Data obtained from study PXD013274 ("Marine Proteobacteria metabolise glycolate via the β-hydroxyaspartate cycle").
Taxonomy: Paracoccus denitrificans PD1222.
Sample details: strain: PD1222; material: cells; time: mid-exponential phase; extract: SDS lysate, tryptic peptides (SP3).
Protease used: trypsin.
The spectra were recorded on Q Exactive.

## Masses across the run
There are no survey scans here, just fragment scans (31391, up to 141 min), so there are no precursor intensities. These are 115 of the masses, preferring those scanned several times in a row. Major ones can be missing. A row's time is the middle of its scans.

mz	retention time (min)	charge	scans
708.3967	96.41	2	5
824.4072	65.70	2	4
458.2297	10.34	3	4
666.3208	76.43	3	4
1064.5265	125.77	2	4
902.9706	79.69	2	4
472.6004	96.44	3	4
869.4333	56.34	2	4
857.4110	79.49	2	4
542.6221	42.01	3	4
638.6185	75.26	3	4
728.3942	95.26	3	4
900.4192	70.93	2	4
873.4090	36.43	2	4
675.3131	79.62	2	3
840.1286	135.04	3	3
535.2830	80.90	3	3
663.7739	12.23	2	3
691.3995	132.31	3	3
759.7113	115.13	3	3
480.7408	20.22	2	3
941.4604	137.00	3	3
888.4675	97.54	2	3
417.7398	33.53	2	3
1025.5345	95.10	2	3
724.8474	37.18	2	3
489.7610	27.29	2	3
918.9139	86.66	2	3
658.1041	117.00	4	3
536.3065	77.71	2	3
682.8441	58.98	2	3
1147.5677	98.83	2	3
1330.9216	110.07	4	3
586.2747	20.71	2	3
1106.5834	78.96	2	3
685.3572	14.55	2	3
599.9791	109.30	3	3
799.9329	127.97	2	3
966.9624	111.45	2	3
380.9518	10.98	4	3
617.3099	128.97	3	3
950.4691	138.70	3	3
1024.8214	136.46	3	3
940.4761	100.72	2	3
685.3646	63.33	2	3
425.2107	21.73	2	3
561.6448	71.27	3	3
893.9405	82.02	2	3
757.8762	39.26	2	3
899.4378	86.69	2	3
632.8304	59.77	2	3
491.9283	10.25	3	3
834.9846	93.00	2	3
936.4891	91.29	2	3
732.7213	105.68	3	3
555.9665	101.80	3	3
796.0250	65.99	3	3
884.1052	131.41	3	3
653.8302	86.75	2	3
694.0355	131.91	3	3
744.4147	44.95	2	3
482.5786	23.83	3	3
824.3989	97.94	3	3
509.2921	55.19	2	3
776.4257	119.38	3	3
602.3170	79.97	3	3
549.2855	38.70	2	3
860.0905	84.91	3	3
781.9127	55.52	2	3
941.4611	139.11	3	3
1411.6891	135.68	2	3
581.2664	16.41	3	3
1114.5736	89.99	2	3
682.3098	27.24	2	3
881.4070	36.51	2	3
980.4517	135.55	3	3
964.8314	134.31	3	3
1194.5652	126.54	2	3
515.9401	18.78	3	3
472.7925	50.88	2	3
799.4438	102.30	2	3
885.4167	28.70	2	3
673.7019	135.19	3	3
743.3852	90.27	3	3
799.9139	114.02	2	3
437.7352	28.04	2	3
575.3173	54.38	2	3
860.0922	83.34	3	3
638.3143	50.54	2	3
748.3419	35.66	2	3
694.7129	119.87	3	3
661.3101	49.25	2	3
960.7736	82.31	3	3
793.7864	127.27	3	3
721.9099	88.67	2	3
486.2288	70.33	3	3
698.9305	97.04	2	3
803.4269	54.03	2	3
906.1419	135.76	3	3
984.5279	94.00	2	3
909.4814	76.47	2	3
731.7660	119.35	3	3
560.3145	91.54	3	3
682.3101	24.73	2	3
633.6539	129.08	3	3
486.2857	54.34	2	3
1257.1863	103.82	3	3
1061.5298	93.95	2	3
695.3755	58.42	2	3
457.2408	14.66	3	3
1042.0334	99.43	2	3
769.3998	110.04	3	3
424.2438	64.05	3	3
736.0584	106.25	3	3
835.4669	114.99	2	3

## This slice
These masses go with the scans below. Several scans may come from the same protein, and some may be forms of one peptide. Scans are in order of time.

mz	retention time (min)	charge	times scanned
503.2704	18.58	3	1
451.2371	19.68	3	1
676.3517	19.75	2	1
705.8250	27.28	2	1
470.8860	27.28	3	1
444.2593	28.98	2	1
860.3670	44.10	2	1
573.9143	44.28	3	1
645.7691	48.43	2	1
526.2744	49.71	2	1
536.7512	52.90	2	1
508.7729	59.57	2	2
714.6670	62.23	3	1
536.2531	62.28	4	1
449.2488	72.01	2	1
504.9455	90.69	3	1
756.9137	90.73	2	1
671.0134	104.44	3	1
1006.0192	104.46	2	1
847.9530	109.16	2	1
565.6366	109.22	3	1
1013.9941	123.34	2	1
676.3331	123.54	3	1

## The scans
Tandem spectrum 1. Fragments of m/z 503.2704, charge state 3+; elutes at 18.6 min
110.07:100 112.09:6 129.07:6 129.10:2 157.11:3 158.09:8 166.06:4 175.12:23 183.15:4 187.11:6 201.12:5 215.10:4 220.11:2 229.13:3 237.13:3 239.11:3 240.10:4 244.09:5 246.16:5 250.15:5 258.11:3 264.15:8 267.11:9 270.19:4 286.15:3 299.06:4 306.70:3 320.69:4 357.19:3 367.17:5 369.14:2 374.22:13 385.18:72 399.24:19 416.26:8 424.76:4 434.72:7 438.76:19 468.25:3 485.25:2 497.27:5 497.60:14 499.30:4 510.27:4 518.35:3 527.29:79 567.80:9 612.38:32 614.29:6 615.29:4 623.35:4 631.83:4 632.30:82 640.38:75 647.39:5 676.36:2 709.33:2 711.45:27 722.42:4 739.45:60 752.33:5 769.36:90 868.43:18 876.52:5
Annotation:
mz,ion
175.12,y1
246.16,y2
374.22,y3
632.30,y5
769.36,y6
385.18,y6++
868.43,y7
434.72,y7++
676.36,y11++
270.19,b2
399.24,b3
527.29,b4
264.15,b4++
640.38,b5
320.69,b5++
739.45,b6
438.76,b7++
567.80,b9++
631.83,b10++
157.11,y1-H2O
158.09,y1-NH3
229.13,y2-NH3
357.19,y3-NH3
485.25,y4-H2O
614.29,y5-H2O
752.33,y6-NH3
510.27,b4-NH3
623.35,b5-NH3
722.42,b6-NH3
499.30,a4
612.38,a5
711.45,a6
497.27,precursor-H2O+++
497.60,precursor-NH3+++
237.13,int(VH)
239.11,int(HE-CO)
240.10,int(EQ-H2O)
258.11,int(EQ)
267.11,int(HE)
110.07,immonium H
112.09,immonium R-NH3
Best candidate: RIEQIVHEEQAR
How sure: 99%
Source protein: Proline--tRNA ligase (proS, A1B1L0)

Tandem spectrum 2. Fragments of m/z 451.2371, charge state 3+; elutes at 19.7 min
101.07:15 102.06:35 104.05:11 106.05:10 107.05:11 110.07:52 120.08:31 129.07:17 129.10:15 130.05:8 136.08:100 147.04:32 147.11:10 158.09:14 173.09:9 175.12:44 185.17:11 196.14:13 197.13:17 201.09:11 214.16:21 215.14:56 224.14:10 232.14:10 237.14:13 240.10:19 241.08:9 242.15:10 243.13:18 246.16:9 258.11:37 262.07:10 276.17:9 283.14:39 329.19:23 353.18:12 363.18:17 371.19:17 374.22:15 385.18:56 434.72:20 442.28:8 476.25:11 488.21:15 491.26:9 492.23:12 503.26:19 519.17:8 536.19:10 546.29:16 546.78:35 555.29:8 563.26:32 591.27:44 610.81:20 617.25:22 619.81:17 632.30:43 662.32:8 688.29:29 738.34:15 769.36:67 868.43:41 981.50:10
Against scan 1, the neutral mass is about 156.10 Da lighter. Shared peaks include scan 1's y1, y2, y3, y5, y6, y6++, y7 and y7++. Shifted by that mass: scan 1's b3 to 243.13 (b2 here), b4 to 371.19 (b3 here).
Annotation:
mz,ion
175.12,y1
246.16,y2
374.22,y3
503.26,y4
632.30,y5
769.36,y6
385.18,y6++
868.43,y7
434.72,y7++
981.50,y8
491.26,y8++
555.29,y9++
619.81,y10++
243.13,b2
371.19,b3
158.09,y1-NH3
546.29,y9-H2O++
546.78,y9-NH3++
610.81,y10-H2O++
353.18,b3-H2O
215.14,a2
214.16,int(QI-CO)
237.14,int(VH)
240.10,int(EQ-H2O)
242.15,int(QI)
258.11,int(EQ)
101.07,immonium Q
102.06,immonium E
110.07,immonium H
Best candidate: IEQIVHEEQAR
How sure: 99%
Source protein: Proline--tRNA ligase (proS, A1B1L0)

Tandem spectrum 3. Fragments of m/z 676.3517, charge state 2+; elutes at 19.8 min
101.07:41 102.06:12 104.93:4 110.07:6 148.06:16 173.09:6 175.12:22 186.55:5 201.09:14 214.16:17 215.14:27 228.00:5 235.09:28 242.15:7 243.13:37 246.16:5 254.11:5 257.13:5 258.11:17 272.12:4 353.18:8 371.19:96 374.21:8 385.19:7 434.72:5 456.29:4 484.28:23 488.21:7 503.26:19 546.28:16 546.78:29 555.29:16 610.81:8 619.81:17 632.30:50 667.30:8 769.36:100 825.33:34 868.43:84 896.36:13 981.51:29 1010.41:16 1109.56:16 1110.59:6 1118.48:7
The same neutral mass as scan 2, at another charge and at about the same time. Recurring here: scan 2's y5, y6, y6++, y7, y7++, y8, y9++ and y10++.
Annotation:
mz,ion
175.12,y1
246.16,y2
374.21,y3
503.26,y4
632.30,y5
769.36,y6
385.19,y6++
868.43,y7
434.72,y7++
981.51,y8
1109.56,y9
555.29,y9++
619.81,y10++
243.13,b2
371.19,b3
484.28,b4
546.28,y9-H2O++
546.78,y9-NH3++
610.81,y10-H2O++
353.18,b3-H2O
215.14,a2
214.16,int(QI-CO)
242.15,int(QI)
258.11,int(EQ)
101.07,immonium Q
102.06,immonium E
110.07,immonium H
Best candidate: IEQIVHEEQAR
How sure: 99%
Source protein: Proline--tRNA ligase (proS, A1B1L0)

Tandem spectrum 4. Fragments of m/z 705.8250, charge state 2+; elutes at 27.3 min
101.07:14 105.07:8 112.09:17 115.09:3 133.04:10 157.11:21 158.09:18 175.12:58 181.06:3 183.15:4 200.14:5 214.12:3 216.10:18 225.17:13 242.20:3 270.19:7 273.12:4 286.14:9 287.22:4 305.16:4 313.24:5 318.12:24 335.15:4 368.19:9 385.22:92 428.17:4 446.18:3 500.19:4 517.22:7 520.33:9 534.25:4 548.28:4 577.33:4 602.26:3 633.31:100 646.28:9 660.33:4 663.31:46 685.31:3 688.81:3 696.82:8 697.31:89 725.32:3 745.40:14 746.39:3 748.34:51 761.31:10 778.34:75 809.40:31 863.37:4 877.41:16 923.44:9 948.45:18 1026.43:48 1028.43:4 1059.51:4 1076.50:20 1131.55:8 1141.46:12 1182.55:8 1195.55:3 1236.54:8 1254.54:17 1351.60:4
Annotation:
mz,ion
175.12,y1
335.15,y2
534.25,y4
633.31,y5
748.34,y6
863.37,y7
1026.43,y8
1141.46,y9
1254.54,y10
270.19,b2
385.22,b3
548.28,b4
663.31,b5
778.34,b6
877.41,b7
948.45,b8
1076.50,b9
1236.54,b10
157.11,y1-H2O
158.09,y1-NH3
318.12,y2-NH3
446.18,y3-NH3
517.22,y4-NH3
368.19,b3-NH3
646.28,b5-NH3
761.31,b6-NH3
242.20,a2
696.82,precursor-H2O++
697.31,precursor-NH3++
286.14,int(DVA)
101.07,immonium Q
112.09,immonium R-NH3
133.04,immonium C(cam)
Best candidate: RIDYDDVAQC[+57.0215]R
How sure: 99%
Source protein: Proline--tRNA ligase (proS, A1B1L0)

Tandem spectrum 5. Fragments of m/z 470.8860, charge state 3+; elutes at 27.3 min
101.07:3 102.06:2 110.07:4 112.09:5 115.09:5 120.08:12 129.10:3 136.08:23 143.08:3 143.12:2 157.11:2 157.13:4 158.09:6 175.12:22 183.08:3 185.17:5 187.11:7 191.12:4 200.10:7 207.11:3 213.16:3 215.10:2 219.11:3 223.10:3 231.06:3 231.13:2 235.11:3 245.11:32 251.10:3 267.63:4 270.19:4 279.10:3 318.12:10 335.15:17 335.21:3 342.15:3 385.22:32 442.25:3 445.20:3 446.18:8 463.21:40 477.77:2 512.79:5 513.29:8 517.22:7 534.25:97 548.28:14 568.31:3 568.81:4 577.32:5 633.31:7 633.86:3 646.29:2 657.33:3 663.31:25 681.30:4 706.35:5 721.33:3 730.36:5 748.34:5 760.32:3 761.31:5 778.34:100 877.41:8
Same neutral mass as scan 4, at another charge and at about the same time. Recurring here: that scan's b5, b6, b7, y1, y2, y4, y5 and y6.
Annotation:
mz,ion
175.12,y1
335.15,y2
463.21,y3
534.25,y4
267.63,y4++
633.31,y5
748.34,y6
270.19,b2
385.22,b3
548.28,b4
663.31,b5
778.34,b6
877.41,b7
157.11,y1-H2O
158.09,y1-NH3
318.12,y2-NH3
445.20,y3-H2O
446.18,y3-NH3
517.22,y4-NH3
646.29,b5-NH3
761.31,b6-NH3
187.11,int(DV-CO)
200.10,int(AQ)
215.10,int(DV)
231.06,int(DD)
251.10,int(DY-CO)
279.10,int(DY)
101.07,immonium Q
112.09,immonium R-NH3
136.08,immonium Y
Best candidate: RIDYDDVAQC[+57.0215]R
How sure: 99%
Source protein: Proline--tRNA ligase (proS, A1B1L0)

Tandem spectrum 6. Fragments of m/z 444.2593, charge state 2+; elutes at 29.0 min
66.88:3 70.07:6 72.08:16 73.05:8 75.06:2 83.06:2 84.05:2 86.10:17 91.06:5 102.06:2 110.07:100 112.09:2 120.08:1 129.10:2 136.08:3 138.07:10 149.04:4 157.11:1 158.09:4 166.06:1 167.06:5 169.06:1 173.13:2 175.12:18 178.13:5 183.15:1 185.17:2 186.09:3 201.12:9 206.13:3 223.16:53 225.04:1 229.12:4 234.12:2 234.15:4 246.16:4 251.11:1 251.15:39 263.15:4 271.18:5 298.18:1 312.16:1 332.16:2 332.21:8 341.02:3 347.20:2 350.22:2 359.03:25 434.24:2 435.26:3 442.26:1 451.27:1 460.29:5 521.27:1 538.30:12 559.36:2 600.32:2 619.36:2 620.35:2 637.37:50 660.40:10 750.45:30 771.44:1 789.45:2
Annotation:
mz,ion
175.12,y1
451.27,y3
538.30,y4
637.37,y5
750.45,y6
251.15,b2
350.22,b3
600.32,b5
157.11,y1-H2O
158.09,y1-NH3
271.18,y2-NH3
434.24,y3-NH3
521.27,y4-NH3
619.36,y5-H2O
620.35,y5-NH3
332.21,b3-H2O
223.16,a2
435.26,precursor-H2O++
72.08,immonium V
86.10,immonium L/I
110.07,immonium H
112.09,immonium R-NH3
136.08,immonium Y
Best candidate: HLVSYLR
How sure: 99%
Source protein: Proline--tRNA ligase (proS, A1B1L0)

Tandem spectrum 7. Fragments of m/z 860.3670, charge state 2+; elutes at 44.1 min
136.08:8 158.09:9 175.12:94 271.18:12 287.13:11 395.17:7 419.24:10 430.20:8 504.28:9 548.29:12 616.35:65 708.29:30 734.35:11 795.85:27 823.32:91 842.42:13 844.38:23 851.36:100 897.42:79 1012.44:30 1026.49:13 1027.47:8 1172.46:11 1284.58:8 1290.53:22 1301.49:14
Annotation:
mz,ion
175.12,y1
419.24,y3
548.29,y4
734.35,y6
897.42,y7
1012.44,y8
1290.53,y10
795.85,y13++
430.20,b4
708.29,b6
823.32,b7
1301.49,b11
158.09,y1-NH3
271.18,y2-NH3
851.36,precursor-H2O++
136.08,immonium Y
Best candidate: ESGRYDDYGEEMLR
How sure: 99%
Source protein: Proline--tRNA ligase (proS, A1B1L0)

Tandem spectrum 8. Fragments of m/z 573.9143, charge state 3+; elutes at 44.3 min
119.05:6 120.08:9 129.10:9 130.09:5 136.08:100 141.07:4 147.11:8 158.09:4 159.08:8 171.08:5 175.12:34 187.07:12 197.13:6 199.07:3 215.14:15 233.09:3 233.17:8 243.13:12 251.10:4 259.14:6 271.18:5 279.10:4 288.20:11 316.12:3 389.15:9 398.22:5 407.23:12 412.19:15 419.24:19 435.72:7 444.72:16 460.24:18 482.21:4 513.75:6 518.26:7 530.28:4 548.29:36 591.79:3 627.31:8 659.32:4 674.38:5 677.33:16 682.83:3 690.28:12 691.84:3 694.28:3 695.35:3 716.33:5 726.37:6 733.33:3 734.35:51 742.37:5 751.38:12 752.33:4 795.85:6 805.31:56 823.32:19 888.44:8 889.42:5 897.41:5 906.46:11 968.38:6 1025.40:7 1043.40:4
The same neutral mass as scan 7, at another charge and at about the same time. Recurring here: scan 7's b7, y1, y3, y4, y6, y7 and y13++.
Annotation:
mz,ion
175.12,y1
288.20,y2
419.24,y3
548.29,y4
677.33,y5
734.35,y6
897.41,y7
752.33,y12++
795.85,y13++
823.32,b7
1043.40,b9
158.09,y1-NH3
271.18,y2-NH3
530.28,y4-H2O
659.32,y5-H2O
199.07,b2-H2O
412.19,b4-H2O
690.28,b6-H2O
805.31,b7-H2O
968.38,b8-H2O
1025.40,b9-H2O
159.08,int(GE-CO)
187.07,int(GE)
251.10,int(YD-CO)
279.10,int(YD)
316.12,int(GEE)
136.08,immonium Y
Best candidate: ESGRYDDYGEEMLR
How sure: 99%
Source protein: Proline--tRNA ligase (proS, A1B1L0)

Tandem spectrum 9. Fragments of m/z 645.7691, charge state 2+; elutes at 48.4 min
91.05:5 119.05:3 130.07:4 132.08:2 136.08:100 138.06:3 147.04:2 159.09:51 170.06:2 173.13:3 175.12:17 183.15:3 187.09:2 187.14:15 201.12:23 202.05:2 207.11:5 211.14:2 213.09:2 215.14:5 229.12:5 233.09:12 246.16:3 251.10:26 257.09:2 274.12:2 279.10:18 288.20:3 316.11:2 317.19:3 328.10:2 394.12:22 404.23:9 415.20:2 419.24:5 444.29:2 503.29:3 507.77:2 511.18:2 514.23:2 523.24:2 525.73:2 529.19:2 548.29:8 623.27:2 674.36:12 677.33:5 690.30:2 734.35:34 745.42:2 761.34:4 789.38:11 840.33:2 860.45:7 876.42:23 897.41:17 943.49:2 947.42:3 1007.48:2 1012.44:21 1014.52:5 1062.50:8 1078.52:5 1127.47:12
Relative to scan 7, the neutral mass is about 429.20 Da lighter. The peaks in common include scan 7's y1, y3, y4, y6, y7 and y8. Moved by the same mass: scan 7's b6 to 279.10 (b2 here), b7 to 394.12 (b3 here).
Annotation:
mz,ion
175.12,y1
288.20,y2
419.24,y3
548.29,y4
677.33,y5
734.35,y6
897.41,y7
1012.44,y8
1127.47,y9
279.10,b2
394.12,b3
251.10,a2
316.11,int(GEE)
136.08,immonium Y
Best candidate: YDDYGEEMLR
How sure: 99%
Source protein: Proline--tRNA ligase (proS, A1B1L0)

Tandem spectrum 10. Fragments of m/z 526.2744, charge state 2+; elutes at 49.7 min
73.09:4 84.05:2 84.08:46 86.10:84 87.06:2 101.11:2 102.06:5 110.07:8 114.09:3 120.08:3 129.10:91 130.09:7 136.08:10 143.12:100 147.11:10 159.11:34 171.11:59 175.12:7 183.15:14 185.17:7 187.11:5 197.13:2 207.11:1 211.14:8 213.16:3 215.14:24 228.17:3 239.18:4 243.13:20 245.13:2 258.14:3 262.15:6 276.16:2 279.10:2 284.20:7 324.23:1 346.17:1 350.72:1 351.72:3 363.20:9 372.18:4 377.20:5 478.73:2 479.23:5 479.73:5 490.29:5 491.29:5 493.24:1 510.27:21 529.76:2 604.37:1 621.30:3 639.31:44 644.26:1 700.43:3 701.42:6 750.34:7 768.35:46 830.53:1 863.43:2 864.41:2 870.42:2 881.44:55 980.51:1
Annotation:
mz,ion
175.12,y1
262.15,y2
363.20,y3
510.27,y4
639.31,y5
768.35,y6
881.44,y7
980.51,y8
171.11,b2
284.20,b3
245.13,y2-NH3
346.17,y3-NH3
493.24,y4-NH3
621.30,y5-H2O
750.34,y6-H2O
863.43,y7-H2O
864.41,y7-NH3
143.12,a2
185.17,int(VL-CO)
213.16,int(VL)
215.14,int(LE-CO)
243.13,int(LE)
372.18,int(LEE)
84.05,immonium E-H2O
86.10,immonium L/I
102.06,immonium E
120.08,immonium F
Best candidate: AVLEEFTSR
How sure: 99%
Source protein: Proline--tRNA ligase (proS, A1B1L0)

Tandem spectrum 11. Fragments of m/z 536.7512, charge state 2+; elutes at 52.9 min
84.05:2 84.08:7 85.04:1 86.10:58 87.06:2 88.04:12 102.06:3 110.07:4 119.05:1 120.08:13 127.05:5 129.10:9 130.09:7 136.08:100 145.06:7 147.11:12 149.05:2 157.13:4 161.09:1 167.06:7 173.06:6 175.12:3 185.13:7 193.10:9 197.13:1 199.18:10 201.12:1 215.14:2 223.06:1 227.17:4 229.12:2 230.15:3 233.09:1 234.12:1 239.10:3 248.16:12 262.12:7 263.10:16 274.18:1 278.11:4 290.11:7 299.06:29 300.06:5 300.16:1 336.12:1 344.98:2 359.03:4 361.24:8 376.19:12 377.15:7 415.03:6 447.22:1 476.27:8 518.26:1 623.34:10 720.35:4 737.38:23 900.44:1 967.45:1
Annotation:
mz,ion
147.11,y1
248.16,y2
361.24,y3
476.27,y4
623.34,y5
737.38,y6
900.44,y7
173.06,b2
336.12,b3
129.10,y1-H2O
130.09,y1-NH3
230.15,y2-H2O
720.35,y6-NH3
88.04,a1
145.06,a2
197.13,int(LT-H2O)
201.12,int(DL-CO)
215.14,int(LT)
229.12,int(DL)
234.12,int(NF-CO)
262.12,int(NF)
263.10,int(FD)
278.11,int(YN)
376.19,int(FDL)
377.15,int(NFD)
84.08,immonium K-NH3
86.10,immonium L/I
87.06,immonium N
120.08,immonium F
136.08,immonium Y
Best candidate: DGYNFDLTK
How sure: 99%
Source protein: Proline--tRNA ligase (proS, A1B1L0)

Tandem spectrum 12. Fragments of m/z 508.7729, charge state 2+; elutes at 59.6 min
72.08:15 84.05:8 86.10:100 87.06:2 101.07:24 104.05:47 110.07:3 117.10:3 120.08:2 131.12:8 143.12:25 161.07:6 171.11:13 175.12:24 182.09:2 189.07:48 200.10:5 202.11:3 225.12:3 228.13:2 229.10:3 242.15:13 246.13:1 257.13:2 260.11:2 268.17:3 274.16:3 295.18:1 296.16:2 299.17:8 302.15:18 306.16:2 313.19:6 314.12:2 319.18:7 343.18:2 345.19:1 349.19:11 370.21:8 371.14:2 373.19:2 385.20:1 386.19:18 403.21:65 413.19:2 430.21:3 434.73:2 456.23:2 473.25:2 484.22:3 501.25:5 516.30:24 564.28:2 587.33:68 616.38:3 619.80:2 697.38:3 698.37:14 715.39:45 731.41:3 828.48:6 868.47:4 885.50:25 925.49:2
Annotation:
mz,ion
175.12,y1
306.16,y2
403.21,y3
516.30,y4
587.33,y5
715.39,y6
828.48,y7
885.50,y8
189.07,b2
302.15,b3
430.21,b4
501.25,b5
385.20,y3-H2O
386.19,y3-NH3
698.37,y6-NH3
868.47,y8-NH3
434.73,y8-NH3++
413.19,b4-NH3
484.22,b5-NH3
161.07,a2
274.16,a3
143.12,int(GL-CO)
171.11,int(GL)
200.10,int(QA)
229.10,int(PM)
242.15,int(LQ)
299.17,int(GLQ)
313.19,int(LQA)
370.21,int(GLQA)
84.05,immonium Q-NH3
86.10,immonium L/I
101.07,immonium Q
104.05,immonium M
Best candidate: MGLQAIPMR
How sure: 99%
Source protein: Proline--tRNA ligase (proS, A1B1L0)

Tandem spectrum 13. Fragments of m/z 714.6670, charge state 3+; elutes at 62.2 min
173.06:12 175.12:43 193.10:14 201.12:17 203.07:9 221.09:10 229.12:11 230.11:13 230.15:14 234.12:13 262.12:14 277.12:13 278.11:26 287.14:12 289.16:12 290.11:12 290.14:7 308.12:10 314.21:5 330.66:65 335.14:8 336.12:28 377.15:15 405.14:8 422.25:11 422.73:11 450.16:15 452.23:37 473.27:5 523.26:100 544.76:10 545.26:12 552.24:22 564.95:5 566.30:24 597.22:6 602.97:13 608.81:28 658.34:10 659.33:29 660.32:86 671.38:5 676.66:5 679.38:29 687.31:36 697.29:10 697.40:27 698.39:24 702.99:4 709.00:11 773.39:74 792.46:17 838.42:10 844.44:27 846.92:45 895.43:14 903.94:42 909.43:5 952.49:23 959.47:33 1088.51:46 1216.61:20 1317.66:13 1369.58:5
Relative to scan 11, the neutral mass is about 1069.49 Da heavier. Shared peaks include that scan's b2 and b3. Moved by the same mass: scan 11's y1 to 1216.61 (y10 here), y2 to 1317.66 (y11 here).
Annotation:
mz,ion
175.12,y1
289.16,y2
452.23,y3
523.26,y4
660.32,y5
330.66,y5++
844.44,y7
422.73,y7++
959.47,y8
1088.51,y9
544.76,y9++
1216.61,y10
608.81,y10++
1317.66,y11
659.33,y11++
846.92,y14++
903.94,y15++
602.97,y15+++
173.06,b2
336.12,b3
450.16,b4
1369.58,b12
895.43,y15-NH3++
308.12,a3
709.00,precursor-NH3+++
193.10,int(GY-CO)
201.12,int(DL-CO)
221.09,int(GY)
229.12,int(DL)
230.15,int(TK)
234.12,int(NF-CO)
262.12,int(NF)
278.11,int(YN)
335.14,int(GYN)
377.15,int(NFD)
545.26,y9++ isotope
Best candidate: DGYNFDLTKEDALHAYNR
How sure: 99%
Source protein: Proline--tRNA ligase (proS, A1B1L0)
Likely co-fragmented peptide: SDDGTC[+57.0215]ILYIDR (2+), giving b2 203.07, y2 290.14, y4 566.30, y5 679.38, y6 792.46, y7 952.49

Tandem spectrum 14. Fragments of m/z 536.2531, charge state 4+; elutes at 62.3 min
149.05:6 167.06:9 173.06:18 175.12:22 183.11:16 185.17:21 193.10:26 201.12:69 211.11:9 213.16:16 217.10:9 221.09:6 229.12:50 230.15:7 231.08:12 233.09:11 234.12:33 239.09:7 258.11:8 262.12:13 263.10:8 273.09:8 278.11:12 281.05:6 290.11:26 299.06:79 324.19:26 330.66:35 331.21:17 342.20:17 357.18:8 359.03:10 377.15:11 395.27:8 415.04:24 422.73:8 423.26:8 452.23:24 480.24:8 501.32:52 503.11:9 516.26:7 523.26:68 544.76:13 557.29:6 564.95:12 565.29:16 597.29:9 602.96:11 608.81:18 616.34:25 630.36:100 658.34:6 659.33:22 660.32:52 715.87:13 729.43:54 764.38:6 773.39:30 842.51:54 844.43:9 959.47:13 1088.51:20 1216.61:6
The same neutral mass as scan 13, at another charge and at about the same time. Recurring here: that scan's y7++, y8, y9, y9++, y10, y10++, y11++ and y15+++.
Annotation:
mz,ion
175.12,y1
452.23,y3
523.26,y4
660.32,y5
330.66,y5++
422.73,y7++
959.47,y8
480.24,y8++
1088.51,y9
544.76,y9++
1216.61,y10
608.81,y10++
659.33,y11++
715.87,y12++
564.95,y14+++
602.96,y15+++
173.06,b2
764.38,y13-H2O++
377.15,int(NFD)
565.29,y14+++ isotope
Best candidate: DGYNFDLTKEDALHAYNR
How sure: 99%
Source protein: Proline--tRNA ligase (proS, A1B1L0)
Likely co-fragmented peptide: EVLVEGLGVR (2+), giving b2 229.12, y3 331.21, b3 342.20, y5 501.32, y6 630.36, y7 729.43, y8 842.51

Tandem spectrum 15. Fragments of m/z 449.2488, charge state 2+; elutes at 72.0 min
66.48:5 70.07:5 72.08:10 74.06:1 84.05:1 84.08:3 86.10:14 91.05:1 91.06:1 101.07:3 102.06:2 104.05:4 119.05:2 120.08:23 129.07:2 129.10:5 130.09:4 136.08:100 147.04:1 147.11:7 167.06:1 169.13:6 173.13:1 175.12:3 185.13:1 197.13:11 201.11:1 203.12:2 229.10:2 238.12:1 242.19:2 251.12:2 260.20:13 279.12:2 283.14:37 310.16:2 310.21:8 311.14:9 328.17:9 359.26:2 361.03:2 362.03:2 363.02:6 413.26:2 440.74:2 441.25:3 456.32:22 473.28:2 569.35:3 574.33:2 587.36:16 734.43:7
Annotation:
mz,ion
147.11,y1
260.20,y2
359.26,y3
456.32,y4
587.36,y5
734.43,y6
311.14,b2
129.10,y1-H2O
130.09,y1-NH3
242.19,y2-H2O
283.14,a2
440.74,precursor-NH3++
169.13,int(PV-CO)
197.13,int(PV)
201.11,int(MP-CO)
229.10,int(MP)
251.12,int(FM-CO)
279.12,int(FM)
310.21,int(PVL)
328.17,int(MPV)
441.25,int(MPVL)
70.07,immonium P
72.08,immonium V
84.08,immonium K-NH3
86.10,immonium L/I
104.05,immonium M
120.08,immonium F
136.08,immonium Y
Best candidate: YFMPVLK
How sure: 99%
Source protein: Proline--tRNA ligase (proS, A1B1L0)

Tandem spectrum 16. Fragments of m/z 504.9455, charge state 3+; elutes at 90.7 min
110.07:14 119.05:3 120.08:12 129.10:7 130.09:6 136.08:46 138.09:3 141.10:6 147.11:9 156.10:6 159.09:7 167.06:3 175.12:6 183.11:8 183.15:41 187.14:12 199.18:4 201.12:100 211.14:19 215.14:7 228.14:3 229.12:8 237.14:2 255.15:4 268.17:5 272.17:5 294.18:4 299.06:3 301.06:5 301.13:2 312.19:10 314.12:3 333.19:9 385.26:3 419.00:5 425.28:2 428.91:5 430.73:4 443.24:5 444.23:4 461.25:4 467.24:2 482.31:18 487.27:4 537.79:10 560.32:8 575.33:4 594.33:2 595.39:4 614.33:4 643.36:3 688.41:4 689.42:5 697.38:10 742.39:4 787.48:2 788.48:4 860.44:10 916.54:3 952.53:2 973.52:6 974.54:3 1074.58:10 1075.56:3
Annotation:
mz,ion
147.11,y1
333.19,y2
461.25,y3
560.32,y4
697.38,y5
860.44,y6
430.73,y6++
973.52,y7
487.27,y7++
1074.58,y8
537.79,y8++
594.33,y9++
428.91,y10+++
229.12,b2
129.10,y1-H2O
130.09,y1-NH3
443.24,y3-H2O
444.23,y3-NH3
201.12,a2
183.15,int(LP-CO)
187.14,int(LT-CO)
211.14,int(LP)
215.14,int(LT)
228.14,int(VQ)
237.14,int(HV)
294.18,int(PLT-H2O)
301.13,int(YH)
312.19,int(PLT)
425.28,int(LPLT)
110.07,immonium H
136.08,immonium Y
159.09,immonium W
Best candidate: DLPLTLYHVQWK
How sure: 99%
Source protein: Proline--tRNA ligase (proS, A1B1L0)

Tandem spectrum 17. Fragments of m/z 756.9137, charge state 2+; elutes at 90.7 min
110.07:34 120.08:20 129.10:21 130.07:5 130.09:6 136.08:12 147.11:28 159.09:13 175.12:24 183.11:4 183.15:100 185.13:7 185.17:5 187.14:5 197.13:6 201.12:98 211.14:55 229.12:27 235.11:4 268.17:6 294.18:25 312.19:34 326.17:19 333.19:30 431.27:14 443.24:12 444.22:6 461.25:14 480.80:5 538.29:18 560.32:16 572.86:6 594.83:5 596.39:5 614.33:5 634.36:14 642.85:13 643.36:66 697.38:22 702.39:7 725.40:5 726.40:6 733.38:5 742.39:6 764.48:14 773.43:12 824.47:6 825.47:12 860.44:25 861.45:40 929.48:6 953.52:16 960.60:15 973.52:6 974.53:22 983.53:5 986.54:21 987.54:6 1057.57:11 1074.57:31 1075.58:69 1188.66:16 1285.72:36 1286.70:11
Same neutral mass as scan 16, at another charge and at about the same time. Recurring here: scan 16's y1, y2, y3, y4, y5, y6, y7 and y8.
Annotation:
mz,ion
147.11,y1
333.19,y2
461.25,y3
560.32,y4
697.38,y5
860.44,y6
973.52,y7
1074.57,y8
642.85,y10++
229.12,b2
326.17,b3
953.52,b8
129.10,y1-H2O
130.09,y1-NH3
443.24,y3-H2O
444.22,y3-NH3
634.36,y10-NH3++
201.12,a2
294.18,int(PLT-H2O)
312.19,int(PLT)
725.40,int(PLTLYH)
110.07,immonium H
136.08,immonium Y
159.09,immonium W
Best candidate: DLPLTLYHVQWK
How sure: 99%
Source protein: Proline--tRNA ligase (proS, A1B1L0)

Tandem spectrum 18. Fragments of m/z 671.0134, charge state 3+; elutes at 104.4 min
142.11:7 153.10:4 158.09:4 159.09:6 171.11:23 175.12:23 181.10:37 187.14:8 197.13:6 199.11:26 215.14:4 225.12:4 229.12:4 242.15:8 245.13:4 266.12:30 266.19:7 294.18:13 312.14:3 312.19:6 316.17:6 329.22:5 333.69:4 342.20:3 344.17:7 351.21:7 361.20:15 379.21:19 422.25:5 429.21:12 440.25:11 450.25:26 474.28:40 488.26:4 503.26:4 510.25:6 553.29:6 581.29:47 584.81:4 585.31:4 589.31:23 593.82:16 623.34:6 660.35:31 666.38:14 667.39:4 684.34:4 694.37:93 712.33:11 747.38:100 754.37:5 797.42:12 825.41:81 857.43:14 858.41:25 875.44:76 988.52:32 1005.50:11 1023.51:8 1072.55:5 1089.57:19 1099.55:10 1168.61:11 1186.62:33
Annotation:
mz,ion
175.12,y1
361.20,y2
474.28,y3
589.31,y4
660.35,y5
747.38,y6
875.44,y7
988.52,y8
1089.57,y9
1186.62,y10
593.82,y10++
266.12,b3
379.21,b4
450.25,b5
581.29,b6
694.37,b7
825.41,b8
1023.51,b10
158.09,y1-NH3
344.17,y2-NH3
857.43,y7-H2O
858.41,y7-NH3
429.21,y7-H2O++
1168.61,y10-H2O
584.81,y10-H2O++
585.31,y10-NH3++
1005.50,b10-H2O
503.26,b10-H2O++
351.21,a4
422.25,a5
553.29,a6
666.38,a7
797.42,a8
171.11,int(PT-CO)
181.10,int(PT-H2O)
187.14,int(TL-CO)
197.13,int(TL-H2O)
199.11,int(PT)
215.14,int(TL)
229.12,int(DL)
242.15,int(LQ)
245.13,int(ML)
294.18,int(PTL-H2O)
312.19,int(PTL)
316.17,int(IAM)
440.25,int(PTLQ)
159.09,immonium W
Best candidate: AGHIAMLMPTLQSADLWR
How sure: 99%
Source protein: Proline--tRNA ligase (proS, A1B1L0)

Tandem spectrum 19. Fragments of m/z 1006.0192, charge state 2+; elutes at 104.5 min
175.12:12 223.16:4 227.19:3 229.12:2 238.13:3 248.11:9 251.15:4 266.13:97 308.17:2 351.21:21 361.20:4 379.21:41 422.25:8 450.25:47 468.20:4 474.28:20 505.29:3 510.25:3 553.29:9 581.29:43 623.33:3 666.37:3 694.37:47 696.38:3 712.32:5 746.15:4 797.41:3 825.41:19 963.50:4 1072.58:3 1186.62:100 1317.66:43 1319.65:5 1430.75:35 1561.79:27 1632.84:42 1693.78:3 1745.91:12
Same neutral mass as scan 18, at another charge and at about the same time. The peaks in common include scan 18's b5, b6, b7, b8, y1, y2, y3 and y10.
Annotation:
mz,ion
175.12,y1
361.20,y2
474.28,y3
1186.62,y10
1317.66,y11
1430.75,y12
1561.79,y13
1632.84,y14
1745.91,y15
266.13,b3
379.21,b4
450.25,b5
581.29,b6
694.37,b7
825.41,b8
248.11,b3-H2O
238.13,a3
351.21,a4
422.25,a5
553.29,a6
666.37,a7
223.16,int(HI-CO)
229.12,int(DL)
251.15,int(HI)
308.17,int(GHI)
Best candidate: AGHIAMLMPTLQSADLWR
How sure: 99%
Source protein: Proline--tRNA ligase (proS, A1B1L0)

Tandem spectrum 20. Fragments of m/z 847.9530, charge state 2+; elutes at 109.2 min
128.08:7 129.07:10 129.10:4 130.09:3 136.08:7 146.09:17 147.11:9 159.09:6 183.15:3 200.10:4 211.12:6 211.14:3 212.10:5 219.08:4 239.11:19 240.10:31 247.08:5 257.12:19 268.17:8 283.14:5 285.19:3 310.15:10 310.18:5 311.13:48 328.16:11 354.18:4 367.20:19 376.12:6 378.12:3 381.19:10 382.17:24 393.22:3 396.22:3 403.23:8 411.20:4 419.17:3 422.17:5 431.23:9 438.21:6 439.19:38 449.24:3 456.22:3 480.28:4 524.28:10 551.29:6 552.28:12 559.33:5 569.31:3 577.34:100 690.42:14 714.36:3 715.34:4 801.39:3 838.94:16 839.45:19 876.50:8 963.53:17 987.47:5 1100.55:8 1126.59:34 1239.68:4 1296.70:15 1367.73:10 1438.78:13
Annotation:
mz,ion
147.11,y1
310.18,y2
367.20,y3
480.28,y4
577.34,y5
690.42,y6
876.50,y7
963.53,y8
1126.59,y9
1239.68,y10
1296.70,y11
1367.73,y12
1438.78,y13
257.12,b2
328.16,b3
456.22,b5
569.31,b6
129.10,y1-H2O
130.09,y1-NH3
239.11,b2-H2O
240.10,b2-NH3
311.13,b3-NH3
381.19,b4-H2O
382.17,b4-NH3
438.21,b5-H2O
439.19,b5-NH3
551.29,b6-H2O
552.28,b6-NH3
714.36,b7-H2O
715.34,b7-NH3
801.39,b8-H2O
987.47,b9-H2O
1100.55,b10-H2O
838.94,precursor-H2O++
129.07,int(AG)
183.15,int(LP-CO)
200.10,int(QA)
211.14,int(LP)
268.17,int(PLG)
431.23,int(PLGY)
136.08,immonium Y
159.09,immonium W
839.45,precursor-H2O++ isotope
Best candidate: QQAAGIYSWLPLGYK
How sure: 99%
Source protein: Proline--tRNA ligase (proS, A1B1L0)

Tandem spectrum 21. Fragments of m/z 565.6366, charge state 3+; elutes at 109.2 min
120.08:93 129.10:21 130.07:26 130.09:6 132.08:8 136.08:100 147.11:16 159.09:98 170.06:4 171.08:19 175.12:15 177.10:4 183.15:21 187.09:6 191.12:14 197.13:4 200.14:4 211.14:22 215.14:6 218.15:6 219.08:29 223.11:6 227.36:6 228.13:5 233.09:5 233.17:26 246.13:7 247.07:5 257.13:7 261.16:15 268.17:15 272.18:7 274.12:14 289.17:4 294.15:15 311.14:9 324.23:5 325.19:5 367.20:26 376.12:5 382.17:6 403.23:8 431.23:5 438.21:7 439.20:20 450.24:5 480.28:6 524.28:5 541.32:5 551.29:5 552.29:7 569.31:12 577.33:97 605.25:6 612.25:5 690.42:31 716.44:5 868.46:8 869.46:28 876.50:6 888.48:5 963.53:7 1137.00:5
The same neutral mass as scan 20, in a different charge state and at about the same time. Shared peaks include scan 20's b6, y1, y3, y4, y5, y6, y7 and y8.
Annotation:
mz,ion
147.11,y1
367.20,y3
480.28,y4
577.33,y5
289.17,y5++
690.42,y6
876.50,y7
963.53,y8
257.13,b2
569.31,b6
129.10,y1-H2O
130.09,y1-NH3
311.14,b3-NH3
382.17,b4-NH3
438.21,b5-H2O
439.20,b5-NH3
551.29,b6-H2O
183.15,int(LP-CO)
211.14,int(LP)
246.13,int(SW-CO)
268.17,int(PLG)
274.12,int(SW)
431.23,int(PLGY)
136.08,immonium Y
159.09,immonium W
Best candidate: QQAAGIYSWLPLGYK
How sure: 99%
Source protein: Proline--tRNA ligase (proS, A1B1L0)

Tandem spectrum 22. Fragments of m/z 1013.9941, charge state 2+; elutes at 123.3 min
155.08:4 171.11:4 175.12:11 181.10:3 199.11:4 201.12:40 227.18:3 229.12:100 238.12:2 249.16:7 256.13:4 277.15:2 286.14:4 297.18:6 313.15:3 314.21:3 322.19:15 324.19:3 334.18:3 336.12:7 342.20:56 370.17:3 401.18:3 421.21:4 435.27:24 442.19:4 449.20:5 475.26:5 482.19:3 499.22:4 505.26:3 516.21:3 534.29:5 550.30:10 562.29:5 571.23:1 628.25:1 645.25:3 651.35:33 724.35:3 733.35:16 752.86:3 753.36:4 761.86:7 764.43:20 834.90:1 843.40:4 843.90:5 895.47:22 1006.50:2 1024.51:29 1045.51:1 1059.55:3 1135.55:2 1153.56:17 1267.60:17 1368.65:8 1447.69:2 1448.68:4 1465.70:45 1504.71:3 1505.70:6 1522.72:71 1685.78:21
Annotation:
mz,ion
175.12,y1
322.19,y2
435.27,y3
550.30,y4
651.35,y5
764.43,y6
895.47,y7
1024.51,y8
1153.56,y9
1267.60,y10
1368.65,y11
1465.70,y12
733.35,y12++
1522.72,y13
761.86,y13++
1685.78,y14
843.40,y14++
229.12,b2
342.20,b3
505.26,b4
562.29,b5
1006.50,y8-H2O
1135.55,y9-H2O
1447.69,y12-H2O
1448.68,y12-NH3
724.35,y12-H2O++
1504.71,y13-H2O
1505.70,y13-NH3
752.86,y13-H2O++
753.36,y13-NH3++
324.19,b3-H2O
201.12,a2
314.21,a3
534.29,a5
155.08,int(GP)
171.11,int(PT-CO)
181.10,int(PT-H2O)
199.11,int(PT)
227.18,int(LL)
238.12,int(GPT-H2O)
249.16,int(LY-CO)
256.13,int(GPT)
277.15,int(LY)
313.15,int(PTN)
334.18,int(LYG)
370.17,int(GPTN)
442.19,int(PTNE)
571.23,int(PTNEE)
843.90,y14++ isotope
Best candidate: DLLYGPTNEEMITDIFR
How sure: 99%
Source protein: Proline--tRNA ligase (proS, A1B1L0)

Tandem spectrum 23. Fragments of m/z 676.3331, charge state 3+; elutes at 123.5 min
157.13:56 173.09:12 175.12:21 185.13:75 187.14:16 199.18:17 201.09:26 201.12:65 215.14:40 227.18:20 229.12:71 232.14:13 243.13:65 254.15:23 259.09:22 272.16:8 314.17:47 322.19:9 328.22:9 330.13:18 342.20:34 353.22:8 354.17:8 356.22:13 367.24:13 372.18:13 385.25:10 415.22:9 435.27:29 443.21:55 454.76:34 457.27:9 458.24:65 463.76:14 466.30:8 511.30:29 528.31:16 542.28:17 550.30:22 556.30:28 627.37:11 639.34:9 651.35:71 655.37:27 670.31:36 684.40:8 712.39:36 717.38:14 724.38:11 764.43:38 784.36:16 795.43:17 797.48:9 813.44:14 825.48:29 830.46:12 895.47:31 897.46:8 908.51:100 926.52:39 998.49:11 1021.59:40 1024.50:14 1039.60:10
Same neutral mass as scan 22, in a different charge state and at about the same time. Recurring here: that scan's y1, y2, y3, y4, y5, y6, y7 and y8.
Annotation:
mz,ion
175.12,y1
322.19,y2
435.27,y3
550.30,y4
651.35,y5
764.43,y6
895.47,y7
1024.50,y8
229.12,b2
342.20,b3
201.12,a2
Best candidate: DLLYGPTNEEMITDIFR
How sure: 99%
Source protein: Proline--tRNA ligase (proS, A1B1L0)
Likely co-fragmented peptide: ALEAFTAGADVASAVTDITLNPDPEGR (4+), giving b2 185.13, y2 232.14, b3 314.17, y4 458.24, y6 670.31, y7 784.36, y9 998.49

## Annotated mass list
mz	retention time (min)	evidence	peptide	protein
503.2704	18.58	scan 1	RIEQIVHEEQAR	proS
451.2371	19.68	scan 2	IEQIVHEEQAR	proS
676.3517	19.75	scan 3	IEQIVHEEQAR	proS
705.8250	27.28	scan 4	RIDYDDVAQC[+57.0215]R	proS
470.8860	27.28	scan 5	RIDYDDVAQC[+57.0215]R	proS
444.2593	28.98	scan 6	HLVSYLR	proS
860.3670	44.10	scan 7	ESGRYDDYGEEMLR	proS
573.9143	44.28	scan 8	ESGRYDDYGEEMLR	proS
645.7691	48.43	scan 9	YDDYGEEMLR	proS
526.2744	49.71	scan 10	AVLEEFTSR	proS
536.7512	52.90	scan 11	DGYNFDLTK	proS
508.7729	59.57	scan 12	MGLQAIPMR	proS
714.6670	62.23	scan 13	DGYNFDLTKEDALHAYNR	proS
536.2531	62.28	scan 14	DGYNFDLTKEDALHAYNR	proS
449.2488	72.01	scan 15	YFMPVLK	proS
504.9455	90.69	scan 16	DLPLTLYHVQWK	proS
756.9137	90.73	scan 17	DLPLTLYHVQWK	proS
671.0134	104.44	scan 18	AGHIAMLMPTLQSADLWR	proS
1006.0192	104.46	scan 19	AGHIAMLMPTLQSADLWR	proS
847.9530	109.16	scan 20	QQAAGIYSWLPLGYK	proS
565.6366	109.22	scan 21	QQAAGIYSWLPLGYK	proS
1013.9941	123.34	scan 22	DLLYGPTNEEMITDIFR	proS
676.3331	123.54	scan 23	DLLYGPTNEEMITDIFR	proS

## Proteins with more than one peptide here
- Scans 1, 2, 3, 4, 5, 6, 7, 8, 9, 10, 11, 12, 13, 14, 15, 16, 17, 18, 19, 20, 21, 22 and 23: 15 peptides of Proline--tRNA ligase (proS, A1B1L0). These scans cover residues 6-12, 34-48, 52-95, 103-119, 127-138, 159-183, 188-196 and 236-255 of its 450 residues.